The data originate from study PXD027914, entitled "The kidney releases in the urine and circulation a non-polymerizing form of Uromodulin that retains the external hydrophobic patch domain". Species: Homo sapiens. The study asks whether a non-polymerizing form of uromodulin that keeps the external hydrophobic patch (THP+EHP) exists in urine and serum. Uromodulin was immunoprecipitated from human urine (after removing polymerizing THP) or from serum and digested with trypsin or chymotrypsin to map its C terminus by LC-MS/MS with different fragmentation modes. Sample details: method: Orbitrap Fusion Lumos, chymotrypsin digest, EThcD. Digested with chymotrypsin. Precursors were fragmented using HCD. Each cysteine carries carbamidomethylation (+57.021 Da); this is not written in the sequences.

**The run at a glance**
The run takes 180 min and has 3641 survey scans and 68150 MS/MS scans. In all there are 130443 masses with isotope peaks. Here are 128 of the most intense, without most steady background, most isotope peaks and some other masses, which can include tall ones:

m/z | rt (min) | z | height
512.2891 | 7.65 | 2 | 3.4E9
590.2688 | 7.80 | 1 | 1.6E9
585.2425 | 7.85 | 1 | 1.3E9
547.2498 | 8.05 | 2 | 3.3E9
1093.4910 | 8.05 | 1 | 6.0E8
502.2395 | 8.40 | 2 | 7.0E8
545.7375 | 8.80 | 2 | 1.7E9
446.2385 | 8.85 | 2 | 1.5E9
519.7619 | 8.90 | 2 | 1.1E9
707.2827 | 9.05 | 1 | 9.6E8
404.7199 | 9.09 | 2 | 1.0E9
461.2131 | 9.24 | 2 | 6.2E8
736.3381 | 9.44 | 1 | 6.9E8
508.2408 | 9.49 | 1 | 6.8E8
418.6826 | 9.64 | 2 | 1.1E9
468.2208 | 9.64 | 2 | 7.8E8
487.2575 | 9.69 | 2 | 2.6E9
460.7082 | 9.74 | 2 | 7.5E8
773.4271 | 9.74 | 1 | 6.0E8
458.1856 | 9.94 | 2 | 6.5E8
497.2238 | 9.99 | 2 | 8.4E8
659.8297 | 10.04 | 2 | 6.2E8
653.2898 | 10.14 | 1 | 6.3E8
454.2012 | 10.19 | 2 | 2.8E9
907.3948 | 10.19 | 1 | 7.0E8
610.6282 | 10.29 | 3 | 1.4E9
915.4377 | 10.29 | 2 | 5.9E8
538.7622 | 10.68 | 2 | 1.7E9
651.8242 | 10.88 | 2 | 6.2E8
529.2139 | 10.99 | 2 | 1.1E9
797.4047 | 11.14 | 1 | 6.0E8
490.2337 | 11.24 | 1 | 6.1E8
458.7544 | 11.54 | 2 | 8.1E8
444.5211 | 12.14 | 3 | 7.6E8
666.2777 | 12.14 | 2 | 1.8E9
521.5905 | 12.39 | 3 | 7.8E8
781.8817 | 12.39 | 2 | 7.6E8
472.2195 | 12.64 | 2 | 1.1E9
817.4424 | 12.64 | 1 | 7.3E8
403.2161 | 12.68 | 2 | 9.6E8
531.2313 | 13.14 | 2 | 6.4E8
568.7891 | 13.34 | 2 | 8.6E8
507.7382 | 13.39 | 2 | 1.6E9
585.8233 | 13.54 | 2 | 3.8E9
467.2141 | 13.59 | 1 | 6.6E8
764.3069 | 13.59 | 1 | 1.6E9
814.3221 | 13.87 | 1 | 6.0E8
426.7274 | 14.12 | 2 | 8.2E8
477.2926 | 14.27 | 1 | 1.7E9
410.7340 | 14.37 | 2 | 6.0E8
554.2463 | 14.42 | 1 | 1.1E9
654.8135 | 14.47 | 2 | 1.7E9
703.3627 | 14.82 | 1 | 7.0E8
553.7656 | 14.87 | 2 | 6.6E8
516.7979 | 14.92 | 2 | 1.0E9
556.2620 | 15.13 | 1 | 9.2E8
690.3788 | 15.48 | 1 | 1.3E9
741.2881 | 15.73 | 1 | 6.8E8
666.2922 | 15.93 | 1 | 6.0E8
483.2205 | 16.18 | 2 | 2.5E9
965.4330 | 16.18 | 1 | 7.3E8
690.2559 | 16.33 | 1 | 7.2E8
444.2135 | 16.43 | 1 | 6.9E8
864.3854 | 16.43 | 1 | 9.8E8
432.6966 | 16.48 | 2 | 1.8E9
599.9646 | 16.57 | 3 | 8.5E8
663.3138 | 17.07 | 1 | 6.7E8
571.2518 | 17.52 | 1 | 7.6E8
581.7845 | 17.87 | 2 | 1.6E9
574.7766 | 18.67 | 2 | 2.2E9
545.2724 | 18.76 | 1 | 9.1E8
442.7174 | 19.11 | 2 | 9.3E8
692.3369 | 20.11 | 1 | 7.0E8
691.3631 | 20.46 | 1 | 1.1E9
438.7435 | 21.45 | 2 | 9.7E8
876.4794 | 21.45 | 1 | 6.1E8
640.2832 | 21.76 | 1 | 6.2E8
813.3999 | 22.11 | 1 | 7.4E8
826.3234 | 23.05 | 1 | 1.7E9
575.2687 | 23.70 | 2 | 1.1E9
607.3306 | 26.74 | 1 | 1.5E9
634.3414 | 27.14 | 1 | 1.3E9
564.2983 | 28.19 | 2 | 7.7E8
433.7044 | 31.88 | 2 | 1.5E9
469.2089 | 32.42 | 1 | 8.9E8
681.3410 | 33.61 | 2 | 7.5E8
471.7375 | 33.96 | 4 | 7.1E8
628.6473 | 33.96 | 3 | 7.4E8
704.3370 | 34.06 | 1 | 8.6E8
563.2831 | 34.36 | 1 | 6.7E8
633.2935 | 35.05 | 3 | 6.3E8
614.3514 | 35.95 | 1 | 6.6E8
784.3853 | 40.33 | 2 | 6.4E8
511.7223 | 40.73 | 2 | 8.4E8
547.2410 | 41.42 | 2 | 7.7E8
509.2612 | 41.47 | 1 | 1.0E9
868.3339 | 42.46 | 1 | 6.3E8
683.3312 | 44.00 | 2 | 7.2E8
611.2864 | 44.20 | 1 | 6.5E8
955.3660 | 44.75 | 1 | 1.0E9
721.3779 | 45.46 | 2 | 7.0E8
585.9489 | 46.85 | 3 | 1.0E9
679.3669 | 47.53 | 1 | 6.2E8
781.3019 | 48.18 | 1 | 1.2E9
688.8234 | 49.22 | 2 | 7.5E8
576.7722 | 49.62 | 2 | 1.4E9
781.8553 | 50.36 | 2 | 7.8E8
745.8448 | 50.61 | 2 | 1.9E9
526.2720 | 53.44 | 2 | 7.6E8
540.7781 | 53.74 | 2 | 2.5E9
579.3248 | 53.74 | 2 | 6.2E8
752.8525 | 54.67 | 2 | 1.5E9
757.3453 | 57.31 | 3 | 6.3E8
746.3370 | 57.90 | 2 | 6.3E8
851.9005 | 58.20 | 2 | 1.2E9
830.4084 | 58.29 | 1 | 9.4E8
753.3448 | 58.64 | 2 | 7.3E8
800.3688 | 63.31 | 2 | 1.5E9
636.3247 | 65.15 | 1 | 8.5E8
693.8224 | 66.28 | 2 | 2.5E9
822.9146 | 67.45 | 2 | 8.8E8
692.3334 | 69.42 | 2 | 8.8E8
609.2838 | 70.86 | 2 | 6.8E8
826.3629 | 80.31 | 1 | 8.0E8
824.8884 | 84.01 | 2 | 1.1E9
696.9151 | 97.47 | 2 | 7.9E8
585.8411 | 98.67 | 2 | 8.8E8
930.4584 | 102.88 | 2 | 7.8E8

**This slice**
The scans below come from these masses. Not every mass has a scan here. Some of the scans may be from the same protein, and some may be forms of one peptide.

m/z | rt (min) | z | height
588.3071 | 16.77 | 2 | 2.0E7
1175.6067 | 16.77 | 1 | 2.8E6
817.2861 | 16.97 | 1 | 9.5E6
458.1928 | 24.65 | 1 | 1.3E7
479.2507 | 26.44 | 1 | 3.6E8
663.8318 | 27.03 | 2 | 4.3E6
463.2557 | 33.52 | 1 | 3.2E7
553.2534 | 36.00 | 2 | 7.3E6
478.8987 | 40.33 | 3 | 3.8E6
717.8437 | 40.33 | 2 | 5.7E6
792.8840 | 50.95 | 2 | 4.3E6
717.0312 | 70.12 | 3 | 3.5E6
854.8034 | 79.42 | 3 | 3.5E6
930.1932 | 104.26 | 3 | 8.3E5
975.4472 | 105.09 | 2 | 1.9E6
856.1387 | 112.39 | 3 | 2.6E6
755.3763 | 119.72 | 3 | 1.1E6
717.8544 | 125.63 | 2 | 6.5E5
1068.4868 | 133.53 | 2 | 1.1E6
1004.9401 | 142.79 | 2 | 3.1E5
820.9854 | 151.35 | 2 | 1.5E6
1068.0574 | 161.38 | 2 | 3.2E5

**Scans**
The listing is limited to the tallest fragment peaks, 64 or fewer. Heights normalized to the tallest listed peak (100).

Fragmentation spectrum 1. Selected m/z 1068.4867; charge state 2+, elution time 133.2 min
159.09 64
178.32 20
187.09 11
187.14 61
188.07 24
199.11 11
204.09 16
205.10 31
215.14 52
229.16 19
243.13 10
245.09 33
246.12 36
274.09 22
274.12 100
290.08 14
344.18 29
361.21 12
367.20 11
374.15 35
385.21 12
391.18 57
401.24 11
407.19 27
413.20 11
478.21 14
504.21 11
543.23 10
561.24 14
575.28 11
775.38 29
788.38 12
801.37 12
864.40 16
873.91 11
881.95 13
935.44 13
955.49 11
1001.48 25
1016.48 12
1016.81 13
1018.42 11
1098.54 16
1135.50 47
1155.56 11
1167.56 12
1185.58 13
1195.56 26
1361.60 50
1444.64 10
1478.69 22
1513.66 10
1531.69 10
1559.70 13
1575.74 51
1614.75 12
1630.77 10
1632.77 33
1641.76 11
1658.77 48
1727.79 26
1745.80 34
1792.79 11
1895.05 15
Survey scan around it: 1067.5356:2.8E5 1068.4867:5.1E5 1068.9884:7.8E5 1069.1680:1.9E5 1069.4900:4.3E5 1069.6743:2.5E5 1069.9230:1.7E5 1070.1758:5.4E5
Peak labels:
ion	m/z
y(1)	205.10
y(2)	391.18
y(3)	478.21
y(6)	775.38
y(8)	1001.48
y(10)	1195.56
y(12)	1478.69
y(13)	1575.74
y(13)²⁺	788.38
y(14)	1632.77
y(15)	1792.79
b(2)	215.14
b(3)	344.18
b(4)	504.21
b(5)	561.24
b(10)	1135.50
b(12)	1361.60
b(14)	1559.70
b(15)	1658.77
b(16)	1745.80
y(1)-H2O	187.09
y(14)-H2O	1614.75
b(5)-H2O	543.23
b(16)-H2O	1727.79
b(16)-H2O²⁺	864.40
a(2)	187.14
a(15)	1630.77
internal-PT	199.11
internal-LE	243.13
internal-SW-CO	246.12
internal-SW	274.12
internal-EC	290.08
internal-PTVS	385.21
internal-PPWGH	575.28
imm W	159.09
Sequences that fit:
1. TLECGPPWGHPEPTVSWW 0.99
Source protein: Roundabout homolog 4 (ROBO4, Q8WZ75)

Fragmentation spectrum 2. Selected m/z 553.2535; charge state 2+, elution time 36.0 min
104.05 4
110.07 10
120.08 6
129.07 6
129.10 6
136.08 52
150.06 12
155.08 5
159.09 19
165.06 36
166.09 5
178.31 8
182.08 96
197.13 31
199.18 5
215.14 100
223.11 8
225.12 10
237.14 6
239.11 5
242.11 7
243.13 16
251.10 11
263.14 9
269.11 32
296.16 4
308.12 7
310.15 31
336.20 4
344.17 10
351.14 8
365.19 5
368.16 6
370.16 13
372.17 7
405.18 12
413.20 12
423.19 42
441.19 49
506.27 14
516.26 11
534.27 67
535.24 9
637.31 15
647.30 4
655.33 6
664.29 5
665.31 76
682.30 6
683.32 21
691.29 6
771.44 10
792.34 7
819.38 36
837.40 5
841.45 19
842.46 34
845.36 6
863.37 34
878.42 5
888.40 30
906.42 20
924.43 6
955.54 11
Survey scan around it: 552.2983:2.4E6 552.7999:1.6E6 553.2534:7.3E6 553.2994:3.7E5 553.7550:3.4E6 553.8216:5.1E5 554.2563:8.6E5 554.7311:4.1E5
Peak labels:
ion	m/z
y(1)	182.08
y(2)	269.11
y(4)	423.19
y(6)	691.29
y(7)	792.34
y(8)	863.37
b(2)	243.13
b(6)	683.32
b(8)	837.40
b(9)	924.43
y(2)-H2O	251.10
y(3)-H2O	308.12
y(4)-H2O	405.18
y(8)-H2O	845.36
b(2)-H2O	225.12
b(3)-H2O	296.16
b(5)-H2O	534.27
b(6)-H2O	665.31
b(8)-H2O	819.38
b(9)-H2O	906.42
a(2)	215.14
a(6)	655.33
internal-PG	155.08
internal-TH	239.11
internal-PGS	242.11
internal-ATH	310.15
internal-THM	370.16
internal-ATHM	441.19
imm M	104.05
imm H	110.07
imm Y	136.08
Sequences that fit:
1. EIATHMPGSY 0.95
Source protein: Roundabout homolog 4 (ROBO4, Q8WZ75)

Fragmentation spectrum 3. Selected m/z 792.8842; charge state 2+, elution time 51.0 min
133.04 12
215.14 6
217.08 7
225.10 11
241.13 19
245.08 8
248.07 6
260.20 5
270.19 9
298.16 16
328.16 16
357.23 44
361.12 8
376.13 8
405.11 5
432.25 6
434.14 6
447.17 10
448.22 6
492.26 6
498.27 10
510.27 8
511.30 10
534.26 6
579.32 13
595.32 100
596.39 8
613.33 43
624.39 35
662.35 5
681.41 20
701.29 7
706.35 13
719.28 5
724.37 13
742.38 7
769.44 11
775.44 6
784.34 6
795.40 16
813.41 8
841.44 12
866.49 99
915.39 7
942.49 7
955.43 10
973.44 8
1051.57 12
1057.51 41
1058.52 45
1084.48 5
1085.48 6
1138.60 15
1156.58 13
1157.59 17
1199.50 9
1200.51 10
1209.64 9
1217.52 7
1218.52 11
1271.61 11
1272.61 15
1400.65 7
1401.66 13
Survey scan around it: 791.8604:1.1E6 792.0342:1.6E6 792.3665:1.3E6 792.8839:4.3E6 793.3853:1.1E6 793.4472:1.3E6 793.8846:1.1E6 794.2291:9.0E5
Peak labels:
ion	m/z
y(6)	769.44
y(7)	866.49
y(9)	1051.57
y(10)	1138.60
y(11)	1209.64
b(2)	248.07
b(3)	376.13
b(4)	447.17
b(7)	719.28
imm C(cam)	133.04
Sequences that fit:
1. SCQASGQPPPTIRW 0.90
Source protein: Roundabout homolog 4 (ROBO4, Q8WZ75)

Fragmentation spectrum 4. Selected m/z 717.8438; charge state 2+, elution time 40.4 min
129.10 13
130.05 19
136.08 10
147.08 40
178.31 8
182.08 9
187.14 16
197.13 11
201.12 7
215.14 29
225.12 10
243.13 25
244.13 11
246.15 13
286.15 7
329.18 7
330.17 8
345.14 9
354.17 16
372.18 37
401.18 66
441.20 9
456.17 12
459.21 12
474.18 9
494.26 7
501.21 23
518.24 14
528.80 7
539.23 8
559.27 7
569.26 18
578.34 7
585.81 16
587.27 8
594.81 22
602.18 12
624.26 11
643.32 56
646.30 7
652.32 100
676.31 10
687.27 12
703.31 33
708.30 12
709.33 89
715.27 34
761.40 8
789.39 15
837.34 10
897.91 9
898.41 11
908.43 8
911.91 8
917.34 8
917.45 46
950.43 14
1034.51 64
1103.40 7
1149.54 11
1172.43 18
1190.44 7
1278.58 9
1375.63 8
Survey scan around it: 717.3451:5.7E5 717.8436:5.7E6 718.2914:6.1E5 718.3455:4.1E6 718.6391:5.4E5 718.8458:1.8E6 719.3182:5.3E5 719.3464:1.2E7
Peak labels:
ion	m/z
y(4)	518.24
y(5)	646.30
y(8)	1034.51
y(9)	1149.54
y(10)	1278.58
b(2)	286.15
b(3)	401.18
b(5)	676.31
b(6)	789.39
b(7)	917.45
b(9)²⁺	585.81
b(10)²⁺	643.32
y(4)-NH3	501.21
a(6)	761.40
prec-NH3²⁺	709.33
Sequences that fit:
1. REDFQIQPRDM 0.99
Source protein: Roundabout homolog 4 (ROBO4, Q8WZ75)

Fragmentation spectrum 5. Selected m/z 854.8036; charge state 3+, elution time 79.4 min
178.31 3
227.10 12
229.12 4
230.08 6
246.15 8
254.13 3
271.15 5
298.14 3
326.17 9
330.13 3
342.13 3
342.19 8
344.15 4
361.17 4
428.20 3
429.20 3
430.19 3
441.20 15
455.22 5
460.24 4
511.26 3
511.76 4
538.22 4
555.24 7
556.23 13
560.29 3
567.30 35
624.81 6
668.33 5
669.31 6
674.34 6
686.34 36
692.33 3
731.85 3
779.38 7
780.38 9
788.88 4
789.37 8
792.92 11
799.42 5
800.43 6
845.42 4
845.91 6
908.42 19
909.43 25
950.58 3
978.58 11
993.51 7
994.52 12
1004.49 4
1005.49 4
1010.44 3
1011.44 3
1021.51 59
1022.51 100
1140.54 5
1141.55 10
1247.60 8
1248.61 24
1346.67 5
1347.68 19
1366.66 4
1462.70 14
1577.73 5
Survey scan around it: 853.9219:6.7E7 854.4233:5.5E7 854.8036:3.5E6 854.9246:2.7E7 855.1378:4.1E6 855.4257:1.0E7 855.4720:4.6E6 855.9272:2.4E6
Peak labels: none made
Sequences that fit: no reliable match

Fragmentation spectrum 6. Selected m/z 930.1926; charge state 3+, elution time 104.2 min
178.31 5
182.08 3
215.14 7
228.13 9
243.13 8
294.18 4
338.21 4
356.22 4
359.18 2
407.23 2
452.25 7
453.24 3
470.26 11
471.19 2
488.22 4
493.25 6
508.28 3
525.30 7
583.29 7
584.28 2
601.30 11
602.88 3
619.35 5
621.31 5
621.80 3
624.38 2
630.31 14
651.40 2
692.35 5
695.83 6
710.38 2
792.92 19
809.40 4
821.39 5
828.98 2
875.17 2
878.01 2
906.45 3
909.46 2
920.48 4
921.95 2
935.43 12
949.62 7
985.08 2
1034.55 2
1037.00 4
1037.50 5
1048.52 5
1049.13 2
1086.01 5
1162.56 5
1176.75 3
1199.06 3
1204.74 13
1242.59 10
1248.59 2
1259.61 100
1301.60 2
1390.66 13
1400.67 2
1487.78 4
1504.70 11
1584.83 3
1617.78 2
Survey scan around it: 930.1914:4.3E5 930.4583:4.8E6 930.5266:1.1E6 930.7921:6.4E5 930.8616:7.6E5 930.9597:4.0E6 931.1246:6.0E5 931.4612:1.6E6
Peak labels:
ion	m/z
y(10)	1034.55
y(14)	1487.78
y(15)	1584.83
y(15)²⁺	792.92
y(18)²⁺	920.48
b(8)	949.62
b(11)	1204.74
b(11)²⁺	602.88
b(12)²⁺	651.40
b(16)²⁺	878.01
b(18)²⁺	985.08
b(19)²⁺	1049.13
a(11)	1176.75
Sequences that fit:
1. LLRLPEKVPSAPPQEVTLKPGN[Deamidated]GTVF 0.55
Source protein: Roundabout homolog 4 (ROBO4, Q8WZ75), if the peptide is right

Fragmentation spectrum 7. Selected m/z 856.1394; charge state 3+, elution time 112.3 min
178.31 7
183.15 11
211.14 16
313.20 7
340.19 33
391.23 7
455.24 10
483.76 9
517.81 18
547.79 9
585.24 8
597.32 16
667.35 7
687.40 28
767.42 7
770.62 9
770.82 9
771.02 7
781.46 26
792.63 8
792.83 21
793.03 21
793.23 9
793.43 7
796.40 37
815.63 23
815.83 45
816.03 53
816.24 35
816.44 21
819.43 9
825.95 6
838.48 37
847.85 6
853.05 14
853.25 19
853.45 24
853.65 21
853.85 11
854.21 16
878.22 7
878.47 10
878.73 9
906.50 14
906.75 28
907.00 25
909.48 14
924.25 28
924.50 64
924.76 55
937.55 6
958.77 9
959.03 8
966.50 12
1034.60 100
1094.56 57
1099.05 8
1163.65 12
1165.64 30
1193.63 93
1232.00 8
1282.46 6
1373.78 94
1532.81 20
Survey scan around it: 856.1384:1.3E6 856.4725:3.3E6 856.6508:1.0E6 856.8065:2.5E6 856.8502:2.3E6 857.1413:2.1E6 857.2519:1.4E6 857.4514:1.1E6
Peak labels:
ion	m/z
y(7)	781.46
y(7)²⁺	391.23
y(8)	838.48
y(9)	937.55
y(10)	1034.60
y(10)²⁺	517.81
y(11)	1163.65
y(13)	1373.78
y(13)²⁺	687.40
b(3)	313.20
b(7)	667.35
b(8)	796.40
b(9)	909.48
b(9)²⁺	455.24
b(10)	966.50
b(10)²⁺	483.76
b(11)	1094.56
b(11)²⁺	547.79
b(12)	1193.63
b(12)²⁺	597.32
b(15)	1532.81
a(12)	1165.64
internal-PL-CO	183.15
internal-PL	211.14
internal-PLE	340.19
Sequences that fit:
1. RGVPEGAELGQVPLEPVGPPERGLL 0.99
Source protein: von Willebrand factor A domain-containing protein 7 (VWA7, Q9Y334)

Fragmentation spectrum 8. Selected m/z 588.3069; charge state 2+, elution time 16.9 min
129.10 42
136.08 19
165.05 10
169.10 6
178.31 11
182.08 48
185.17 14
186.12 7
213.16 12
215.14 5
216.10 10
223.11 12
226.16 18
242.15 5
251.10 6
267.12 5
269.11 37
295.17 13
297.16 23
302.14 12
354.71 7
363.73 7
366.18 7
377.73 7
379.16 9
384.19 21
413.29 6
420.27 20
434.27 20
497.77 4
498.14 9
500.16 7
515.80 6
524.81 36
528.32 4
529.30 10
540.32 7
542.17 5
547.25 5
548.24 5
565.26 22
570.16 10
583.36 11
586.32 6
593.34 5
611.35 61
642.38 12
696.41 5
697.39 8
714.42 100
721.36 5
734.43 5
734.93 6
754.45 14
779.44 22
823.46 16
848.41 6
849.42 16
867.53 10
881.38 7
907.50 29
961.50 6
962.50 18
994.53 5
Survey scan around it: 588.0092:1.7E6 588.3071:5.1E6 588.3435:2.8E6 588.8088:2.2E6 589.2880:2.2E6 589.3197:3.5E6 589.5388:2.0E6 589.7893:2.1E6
Peak labels:
ion	m/z
y(1)	182.08
y(2)	269.11
y(5)	565.26
b(6)	540.32
b(7)	611.35
b(8)²⁺	354.71
b(9)	779.44
b(10)	907.50
b(11)	994.53
b(11)²⁺	497.77
y(2)-H2O	251.10
y(3)-H2O	379.16
y(5)-H2O	547.25
y(5)-NH3	548.24
b(7)-H2O	593.34
a(7)	583.36
internal-PAQ	297.16
internal-PAQS	384.19
imm Y	136.08
Sequences that fit:
1. KVSGPAAPAQSY 0.99
Source protein: Roundabout homolog 4 (ROBO4, Q8WZ75)

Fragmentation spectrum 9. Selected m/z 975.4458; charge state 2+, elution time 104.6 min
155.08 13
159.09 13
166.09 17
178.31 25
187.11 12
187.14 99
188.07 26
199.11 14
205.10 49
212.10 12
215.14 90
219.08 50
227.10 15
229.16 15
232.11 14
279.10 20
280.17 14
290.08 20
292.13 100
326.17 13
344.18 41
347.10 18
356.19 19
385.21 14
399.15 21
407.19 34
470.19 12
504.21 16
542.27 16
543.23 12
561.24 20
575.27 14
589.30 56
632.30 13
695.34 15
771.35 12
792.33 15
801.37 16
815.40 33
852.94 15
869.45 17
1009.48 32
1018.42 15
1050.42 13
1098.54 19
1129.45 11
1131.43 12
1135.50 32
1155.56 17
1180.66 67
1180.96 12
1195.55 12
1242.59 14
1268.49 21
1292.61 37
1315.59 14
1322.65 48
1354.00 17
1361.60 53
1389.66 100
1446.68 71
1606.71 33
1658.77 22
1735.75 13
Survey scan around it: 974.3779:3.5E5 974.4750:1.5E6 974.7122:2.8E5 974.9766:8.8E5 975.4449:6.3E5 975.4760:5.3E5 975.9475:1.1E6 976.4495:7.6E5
Against scan 1, the neutral mass is about 186.08 Da lighter. The peaks in common include scan 1's b(2), b(3), b(4), b(5), b(10), b(12), b(15) and y(1). Moved by the same mass: that scan's y(3) to 292.13 (y(2) here), y(6) to 589.30 (y(5) here), y(8) to 815.40 (y(7) here), y(10) to 1009.48 (y(9) here), y(12) to 1292.61 (y(11) here).
Peak labels:
ion	m/z
y(1)	205.10
y(2)	292.13
y(5)	589.30
y(7)	815.40
y(9)	1009.48
y(10)	1195.55
y(11)	1292.61
y(12)	1389.66
y(12)²⁺	695.34
y(13)	1446.68
y(14)	1606.71
y(15)	1735.75
b(2)	215.14
b(3)	344.18
b(4)	504.21
b(5)	561.24
b(10)	1135.50
b(12)	1361.60
b(15)	1658.77
b(3)-H2O	326.17
b(5)-H2O	543.23
b(14)-H2O²⁺	771.35
a(2)	187.14
internal-GP	155.08
internal-VS	187.11
internal-PT	199.11
internal-PE	227.10
internal-EC	290.08
internal-ECG	347.10
internal-PTVS	385.21
internal-PPWGH	575.27
imm W	159.09
Sequences that fit:
1. TLECGPPWGHPEPTVSW 0.99
Source protein: Roundabout homolog 4 (ROBO4, Q8WZ75)

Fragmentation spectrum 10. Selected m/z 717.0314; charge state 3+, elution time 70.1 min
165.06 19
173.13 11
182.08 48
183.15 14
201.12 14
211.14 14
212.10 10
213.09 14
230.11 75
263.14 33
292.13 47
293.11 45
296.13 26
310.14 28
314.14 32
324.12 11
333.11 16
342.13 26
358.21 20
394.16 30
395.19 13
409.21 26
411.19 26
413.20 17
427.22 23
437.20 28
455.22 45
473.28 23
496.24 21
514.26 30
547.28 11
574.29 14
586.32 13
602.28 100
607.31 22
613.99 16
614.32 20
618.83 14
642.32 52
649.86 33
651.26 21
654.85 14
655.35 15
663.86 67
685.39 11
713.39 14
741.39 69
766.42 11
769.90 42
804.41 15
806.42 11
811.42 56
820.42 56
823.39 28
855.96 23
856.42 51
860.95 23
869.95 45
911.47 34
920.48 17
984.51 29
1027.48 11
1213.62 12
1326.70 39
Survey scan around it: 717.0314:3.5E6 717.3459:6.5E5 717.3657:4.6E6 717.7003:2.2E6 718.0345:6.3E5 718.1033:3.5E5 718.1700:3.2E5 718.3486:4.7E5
Peak labels:
ion	m/z
y(1)	182.08
y(2)	310.14
y(3)	411.19
y(7)	823.39
b(4)	514.26
b(5)	642.32
b(6)	741.39
b(7)	856.42
b(8)	984.51
b(10)	1213.62
b(10)²⁺	607.31
b(11)	1326.70
b(11)²⁺	663.86
b(13)²⁺	769.90
b(14)²⁺	820.42
b(15)²⁺	869.95
b(16)²⁺	920.48
y(2)-H2O	292.13
y(2)-NH3	293.11
y(3)-NH3	394.16
b(11)-H2O²⁺	654.85
b(11)-NH3²⁺	655.35
b(14)-H2O²⁺	811.42
b(15)-H2O²⁺	860.95
b(16)-H2O²⁺	911.47
a(5)	614.32
a(6)	713.39
internal-TV-CO	173.13
internal-IP-CO	183.15
internal-TV	201.12
internal-IP	211.14
internal-TQ-H2O	212.10
internal-PD	213.09
internal-TQ	230.11
internal-PDT-H2O	296.13
internal-PDT	314.14
internal-PDTV	413.20
internal-IPDT	427.22
Sequences that fit:
1. RDEIQVN[Deamidated]KTQIPDTVTQY 0.99
Source protein: Amino acid transporter heavy chain SLC3A1 (SLC3A1, Q07837)

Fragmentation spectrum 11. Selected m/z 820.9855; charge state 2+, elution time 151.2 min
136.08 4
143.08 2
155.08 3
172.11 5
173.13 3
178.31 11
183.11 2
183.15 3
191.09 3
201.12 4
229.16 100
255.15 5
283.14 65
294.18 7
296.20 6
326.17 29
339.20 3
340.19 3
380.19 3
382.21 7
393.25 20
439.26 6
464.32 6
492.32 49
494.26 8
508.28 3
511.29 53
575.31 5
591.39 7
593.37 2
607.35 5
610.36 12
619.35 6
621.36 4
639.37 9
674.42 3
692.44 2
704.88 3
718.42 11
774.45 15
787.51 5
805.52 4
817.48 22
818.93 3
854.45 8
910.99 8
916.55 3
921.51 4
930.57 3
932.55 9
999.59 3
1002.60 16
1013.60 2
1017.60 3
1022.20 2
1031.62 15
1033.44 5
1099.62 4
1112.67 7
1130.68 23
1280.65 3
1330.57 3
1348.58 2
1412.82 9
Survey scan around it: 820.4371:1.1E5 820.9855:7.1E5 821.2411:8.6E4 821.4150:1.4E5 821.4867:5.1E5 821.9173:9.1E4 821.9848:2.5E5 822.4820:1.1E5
Peak labels:
ion	m/z
y(2)	229.16
y(5)	511.29
y(6)	610.36
y(10)	1002.60
b(2)	201.12
b(6)	639.37
b(9)	932.55
b(10)	1031.62
b(11)	1130.68
b(14)	1412.82
y(3)-H2O	339.20
y(3)-NH3	340.19
y(5)-NH3	494.26
y(11)-H2O	1099.62
b(2)-H2O	183.11
b(3)-H2O	296.20
b(4)-H2O	393.25
b(6)-H2O	621.36
b(7)-H2O	718.42
b(10)-H2O	1013.60
b(11)-H2O	1112.67
a(2)	173.13
internal-PG	155.08
internal-PGQ	283.14
internal-PPV	294.18
internal-PLD	326.17
internal-PGQP	380.19
internal-VPGQ	382.21
internal-LPLD	439.26
internal-PPVVV	492.32
internal-PLDPPV	619.35
Sequences that fit:
1. VTLPLDPPVVVPGQPL 0.90
Source protein: von Willebrand factor A domain-containing protein 7 (VWA7, Q9Y334)

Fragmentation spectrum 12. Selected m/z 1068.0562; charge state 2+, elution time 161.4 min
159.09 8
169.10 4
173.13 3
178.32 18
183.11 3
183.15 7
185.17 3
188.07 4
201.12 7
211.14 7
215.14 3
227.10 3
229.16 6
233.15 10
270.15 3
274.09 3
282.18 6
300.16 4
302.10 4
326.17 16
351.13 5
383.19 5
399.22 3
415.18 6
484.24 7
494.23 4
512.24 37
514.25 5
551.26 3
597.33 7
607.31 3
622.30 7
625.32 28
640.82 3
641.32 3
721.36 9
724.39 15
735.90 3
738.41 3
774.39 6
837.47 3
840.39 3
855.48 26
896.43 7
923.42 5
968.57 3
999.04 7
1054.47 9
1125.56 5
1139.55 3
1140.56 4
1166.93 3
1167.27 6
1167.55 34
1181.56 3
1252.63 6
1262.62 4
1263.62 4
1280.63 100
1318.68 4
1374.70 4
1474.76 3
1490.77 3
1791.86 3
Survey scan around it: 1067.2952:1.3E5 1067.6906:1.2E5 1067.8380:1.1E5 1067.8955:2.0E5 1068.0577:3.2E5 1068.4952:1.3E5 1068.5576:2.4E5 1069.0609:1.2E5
Peak labels:
ion	m/z
y(8)	855.48
y(9)	968.57
b(5)	551.26
b(6)	622.30
b(7)	721.36
b(9)	923.42
b(10)	1054.47
b(11)	1167.55
b(12)	1280.63
b(12)²⁺	640.82
b(14)	1490.77
b(17)	1791.86
b(17)²⁺	896.43
y(8)-H2O	837.47
b(12)-H2O	1262.62
a(11)	1139.55
a(12)	1252.63
internal-LP-CO	183.15
internal-LP	211.14
internal-GEL	300.16
internal-DGE	302.10
internal-PLD	326.17
internal-PLDG	383.19
internal-GELV	399.22
internal-LDGE	415.18
internal-PLDGE	512.24
internal-PLDGEL	625.32
b(12)²⁺ M+1	641.32
a(11) M+1	1140.56
b(12)-H2O M+1	1263.62
Sequences that fit:
1. VQEGHAVSDMLLPLDGELVL 0.90
Source protein: Protein amnionless (AMN, Q9BXJ7)

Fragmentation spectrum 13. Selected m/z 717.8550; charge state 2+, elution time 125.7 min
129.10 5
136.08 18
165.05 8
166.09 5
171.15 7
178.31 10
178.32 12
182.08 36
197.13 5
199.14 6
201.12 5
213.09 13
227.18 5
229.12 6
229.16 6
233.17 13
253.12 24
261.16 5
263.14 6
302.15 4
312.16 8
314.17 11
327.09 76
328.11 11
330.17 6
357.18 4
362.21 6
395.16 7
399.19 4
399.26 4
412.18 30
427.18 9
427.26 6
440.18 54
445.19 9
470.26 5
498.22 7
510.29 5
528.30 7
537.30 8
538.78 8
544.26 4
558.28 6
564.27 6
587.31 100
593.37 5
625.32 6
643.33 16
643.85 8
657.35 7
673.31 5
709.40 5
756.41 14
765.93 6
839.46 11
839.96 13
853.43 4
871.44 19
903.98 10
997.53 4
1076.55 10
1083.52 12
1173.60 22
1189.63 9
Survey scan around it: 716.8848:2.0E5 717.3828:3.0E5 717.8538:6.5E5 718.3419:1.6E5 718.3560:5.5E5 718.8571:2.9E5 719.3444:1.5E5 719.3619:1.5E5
Peak labels:
ion	m/z
y(1)	182.08
y(2)	253.12
y(5)	564.27
b(2)	199.14
b(3)	314.17
b(4)	427.26
b(5)	528.30
b(6)	643.33
b(7)	756.41
b(8)	871.44
b(10)	1083.52
b(5)-H2O	510.29
b(6)-H2O	625.32
b(8)-H2O	853.43
a(2)	171.15
a(4)	399.26
internal-PDV	312.16
internal-DPD	328.11
internal-DLT	330.17
internal-DPDV	427.18
internal-DLTD	445.19
imm Y	136.08
Sequences that fit:
1. VVDLTDIDPDVAY 0.99
Source protein: Leukotriene A-4 hydrolase (LTA4H, P09960)

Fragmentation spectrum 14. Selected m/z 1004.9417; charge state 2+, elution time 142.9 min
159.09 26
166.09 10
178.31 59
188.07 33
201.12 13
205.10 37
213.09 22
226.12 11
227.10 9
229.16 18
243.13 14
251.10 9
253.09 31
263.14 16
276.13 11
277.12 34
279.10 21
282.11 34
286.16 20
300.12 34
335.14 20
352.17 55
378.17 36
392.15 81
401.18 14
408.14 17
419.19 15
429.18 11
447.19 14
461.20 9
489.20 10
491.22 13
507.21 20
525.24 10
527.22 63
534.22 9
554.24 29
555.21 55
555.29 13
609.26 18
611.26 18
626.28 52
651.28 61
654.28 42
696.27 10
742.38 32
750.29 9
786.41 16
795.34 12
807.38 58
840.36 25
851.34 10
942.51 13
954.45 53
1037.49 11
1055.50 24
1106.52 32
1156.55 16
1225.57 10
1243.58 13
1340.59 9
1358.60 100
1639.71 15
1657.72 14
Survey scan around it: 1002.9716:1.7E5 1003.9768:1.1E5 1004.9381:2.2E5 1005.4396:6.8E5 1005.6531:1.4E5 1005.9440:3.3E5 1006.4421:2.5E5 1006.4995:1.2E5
Peak labels:
ion	m/z
y(1)	205.10
y(2)	352.17
y(5)	651.28
b(2)	253.09
b(5)	554.24
b(6)	611.26
b(8)	807.38
b(9)	954.45
b(10)	1055.50
b(11)	1156.55
b(12)	1243.58
b(13)	1358.60
b(16)	1657.72
b(10)-H2O	1037.49
b(12)-H2O	1225.57
b(13)-H2O	1340.59
b(16)-H2O	1639.71
internal-SDP-H2O	282.11
internal-SDP	300.12
internal-PDSF	447.19
internal-PGFGPV	555.29
imm W	159.09
Sequences that fit:
1. HDPGFGPVFTTSDPDSFW 0.99
Source protein: von Willebrand factor A domain-containing protein 7 (VWA7, Q9Y334)

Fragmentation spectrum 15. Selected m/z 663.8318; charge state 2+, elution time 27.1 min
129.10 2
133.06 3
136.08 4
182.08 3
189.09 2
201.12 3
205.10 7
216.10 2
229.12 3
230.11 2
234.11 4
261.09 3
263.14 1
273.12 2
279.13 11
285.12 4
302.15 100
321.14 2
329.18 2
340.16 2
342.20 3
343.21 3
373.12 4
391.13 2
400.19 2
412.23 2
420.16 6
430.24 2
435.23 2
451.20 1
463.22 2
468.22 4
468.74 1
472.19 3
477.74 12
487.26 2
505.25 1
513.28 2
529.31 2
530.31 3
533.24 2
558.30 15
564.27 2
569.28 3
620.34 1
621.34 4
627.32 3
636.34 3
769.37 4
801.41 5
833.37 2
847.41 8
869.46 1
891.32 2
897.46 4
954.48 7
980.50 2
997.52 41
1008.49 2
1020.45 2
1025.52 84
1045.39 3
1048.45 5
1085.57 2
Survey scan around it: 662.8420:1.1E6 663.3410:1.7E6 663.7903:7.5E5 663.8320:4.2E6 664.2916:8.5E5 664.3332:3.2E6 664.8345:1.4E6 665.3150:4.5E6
Peak labels:
ion	m/z
y(1)	205.10
y(2)	302.15
y(8)	769.37
b(4)	487.26
b(5)	558.30
b(9)	897.46
b(10)	954.48
b(10)²⁺	477.74
b(11)	1025.52
b(10)-H2O²⁺	468.74
b(11)-NH3	1008.49
a(5)	530.31
a(9)	869.46
a(11)	997.52
internal-TQ	230.11
internal-PGGQ	340.16
internal-PGGQGA	468.22
Sequences that fit:
1. RTQTAPGGQGAPW 0.99
Source protein: Roundabout homolog 4 (ROBO4, Q8WZ75)

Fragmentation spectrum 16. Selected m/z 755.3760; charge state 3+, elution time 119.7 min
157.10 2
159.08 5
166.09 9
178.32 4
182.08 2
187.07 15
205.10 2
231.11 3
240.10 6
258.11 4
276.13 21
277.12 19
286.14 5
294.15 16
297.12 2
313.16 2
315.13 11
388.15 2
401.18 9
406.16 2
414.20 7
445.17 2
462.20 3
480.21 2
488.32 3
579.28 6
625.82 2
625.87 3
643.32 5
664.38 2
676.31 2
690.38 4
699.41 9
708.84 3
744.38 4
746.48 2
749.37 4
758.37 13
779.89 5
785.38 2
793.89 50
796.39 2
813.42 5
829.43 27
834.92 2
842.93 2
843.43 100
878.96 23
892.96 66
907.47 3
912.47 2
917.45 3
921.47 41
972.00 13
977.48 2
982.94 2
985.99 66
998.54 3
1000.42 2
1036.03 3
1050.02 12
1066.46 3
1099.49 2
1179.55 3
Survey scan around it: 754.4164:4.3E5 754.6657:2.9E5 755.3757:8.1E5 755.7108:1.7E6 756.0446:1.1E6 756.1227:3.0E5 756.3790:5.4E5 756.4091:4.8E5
Compared with scan 4, the neutral mass is about 829.43 Da heavier. Shared peaks include that scan's b(3), b(5), b(7) and b(10)²⁺.
Peak labels:
ion	m/z
y(1)	166.09
y(2)	294.15
y(4)	480.21
y(5)	579.28
y(11)²⁺	625.82
b(3)	401.18
b(5)	676.31
b(7)	917.45
b(10)²⁺	643.32
b(11)²⁺	708.84
b(12)²⁺	758.37
b(13)²⁺	793.89
b(14)²⁺	843.43
b(15)²⁺	892.96
b(16)²⁺	921.47
b(17)²⁺	985.99
b(18)²⁺	1050.02
y(2)-H2O	276.13
y(2)-NH3	277.12
y(3)-NH3	406.16
y(4)-H2O	462.20
b(13)-NH3²⁺	785.38
b(14)-NH3²⁺	834.92
b(16)-H2O²⁺	912.47
b(17)-NH3²⁺	977.48
internal-VG	157.10
internal-GE-CO	159.08
internal-GE	187.07
internal-EQ-H2O	240.10
internal-EQ	258.11
internal-VGE	286.14
internal-GEQ-H2O	297.12
internal-GEQ	315.13
internal-VGEQ	414.20
Sequences that fit:
1. REDFQIQPRDMVAVVGEQF 0.99
Source protein: Roundabout homolog 4 (ROBO4, Q8WZ75)

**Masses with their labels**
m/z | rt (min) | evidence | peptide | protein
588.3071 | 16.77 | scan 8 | KVSGPAAPAQSY | ROBO4
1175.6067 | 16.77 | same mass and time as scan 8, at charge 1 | KVSGPAAPAQSY | ROBO4
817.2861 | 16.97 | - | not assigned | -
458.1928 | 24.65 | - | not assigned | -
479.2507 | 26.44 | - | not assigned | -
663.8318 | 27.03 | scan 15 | RTQTAPGGQGAPW | ROBO4
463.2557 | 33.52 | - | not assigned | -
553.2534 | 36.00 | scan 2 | EIATHMPGSY | ROBO4
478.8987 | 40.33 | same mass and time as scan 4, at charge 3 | REDFQIQPRDM | ROBO4
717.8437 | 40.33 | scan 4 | REDFQIQPRDM | ROBO4
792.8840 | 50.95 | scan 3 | SCQASGQPPPTIRW | ROBO4
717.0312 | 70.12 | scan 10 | RDEIQVN[Deamidated]KTQIPDTVTQY | SLC3A1
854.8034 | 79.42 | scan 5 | not assigned | -
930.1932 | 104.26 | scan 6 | LLRLPEKVPSAPPQEVTLKPGN[Deamidated]GTVF (uncertain) | ROBO4, if the peptide is right
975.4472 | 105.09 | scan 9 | TLECGPPWGHPEPTVSW | ROBO4
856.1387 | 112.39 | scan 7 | RGVPEGAELGQVPLEPVGPPERGLL | VWA7
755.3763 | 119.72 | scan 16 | REDFQIQPRDMVAVVGEQF | ROBO4
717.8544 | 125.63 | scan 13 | VVDLTDIDPDVAY | LTA4H
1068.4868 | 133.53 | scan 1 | TLECGPPWGHPEPTVSWW | ROBO4
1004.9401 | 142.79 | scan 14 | HDPGFGPVFTTSDPDSFW | VWA7
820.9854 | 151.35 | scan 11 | VTLPLDPPVVVPGQPL | VWA7
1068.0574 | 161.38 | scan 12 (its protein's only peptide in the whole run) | VQEGHAVSDMLLPLDGELVL | AMN (rests on one peptide)

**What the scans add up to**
- Scans 1, 2, 3, 4, 8, 9, 15 and 16: 8 peptides of Roundabout homolog 4 (ROBO4, Q8WZ75). These scans cover residues 52-65, 136-172, 269-280, 285-297 and 407-416 of its 1007 residues. Scan 6 may belong here too.
- Scans 7, 11 and 14: 3 peptides of von Willebrand factor A domain-containing protein 7 (VWA7, Q9Y334). These scans cover residues 360-377, 502-517 and 659-683 of its 891 residues.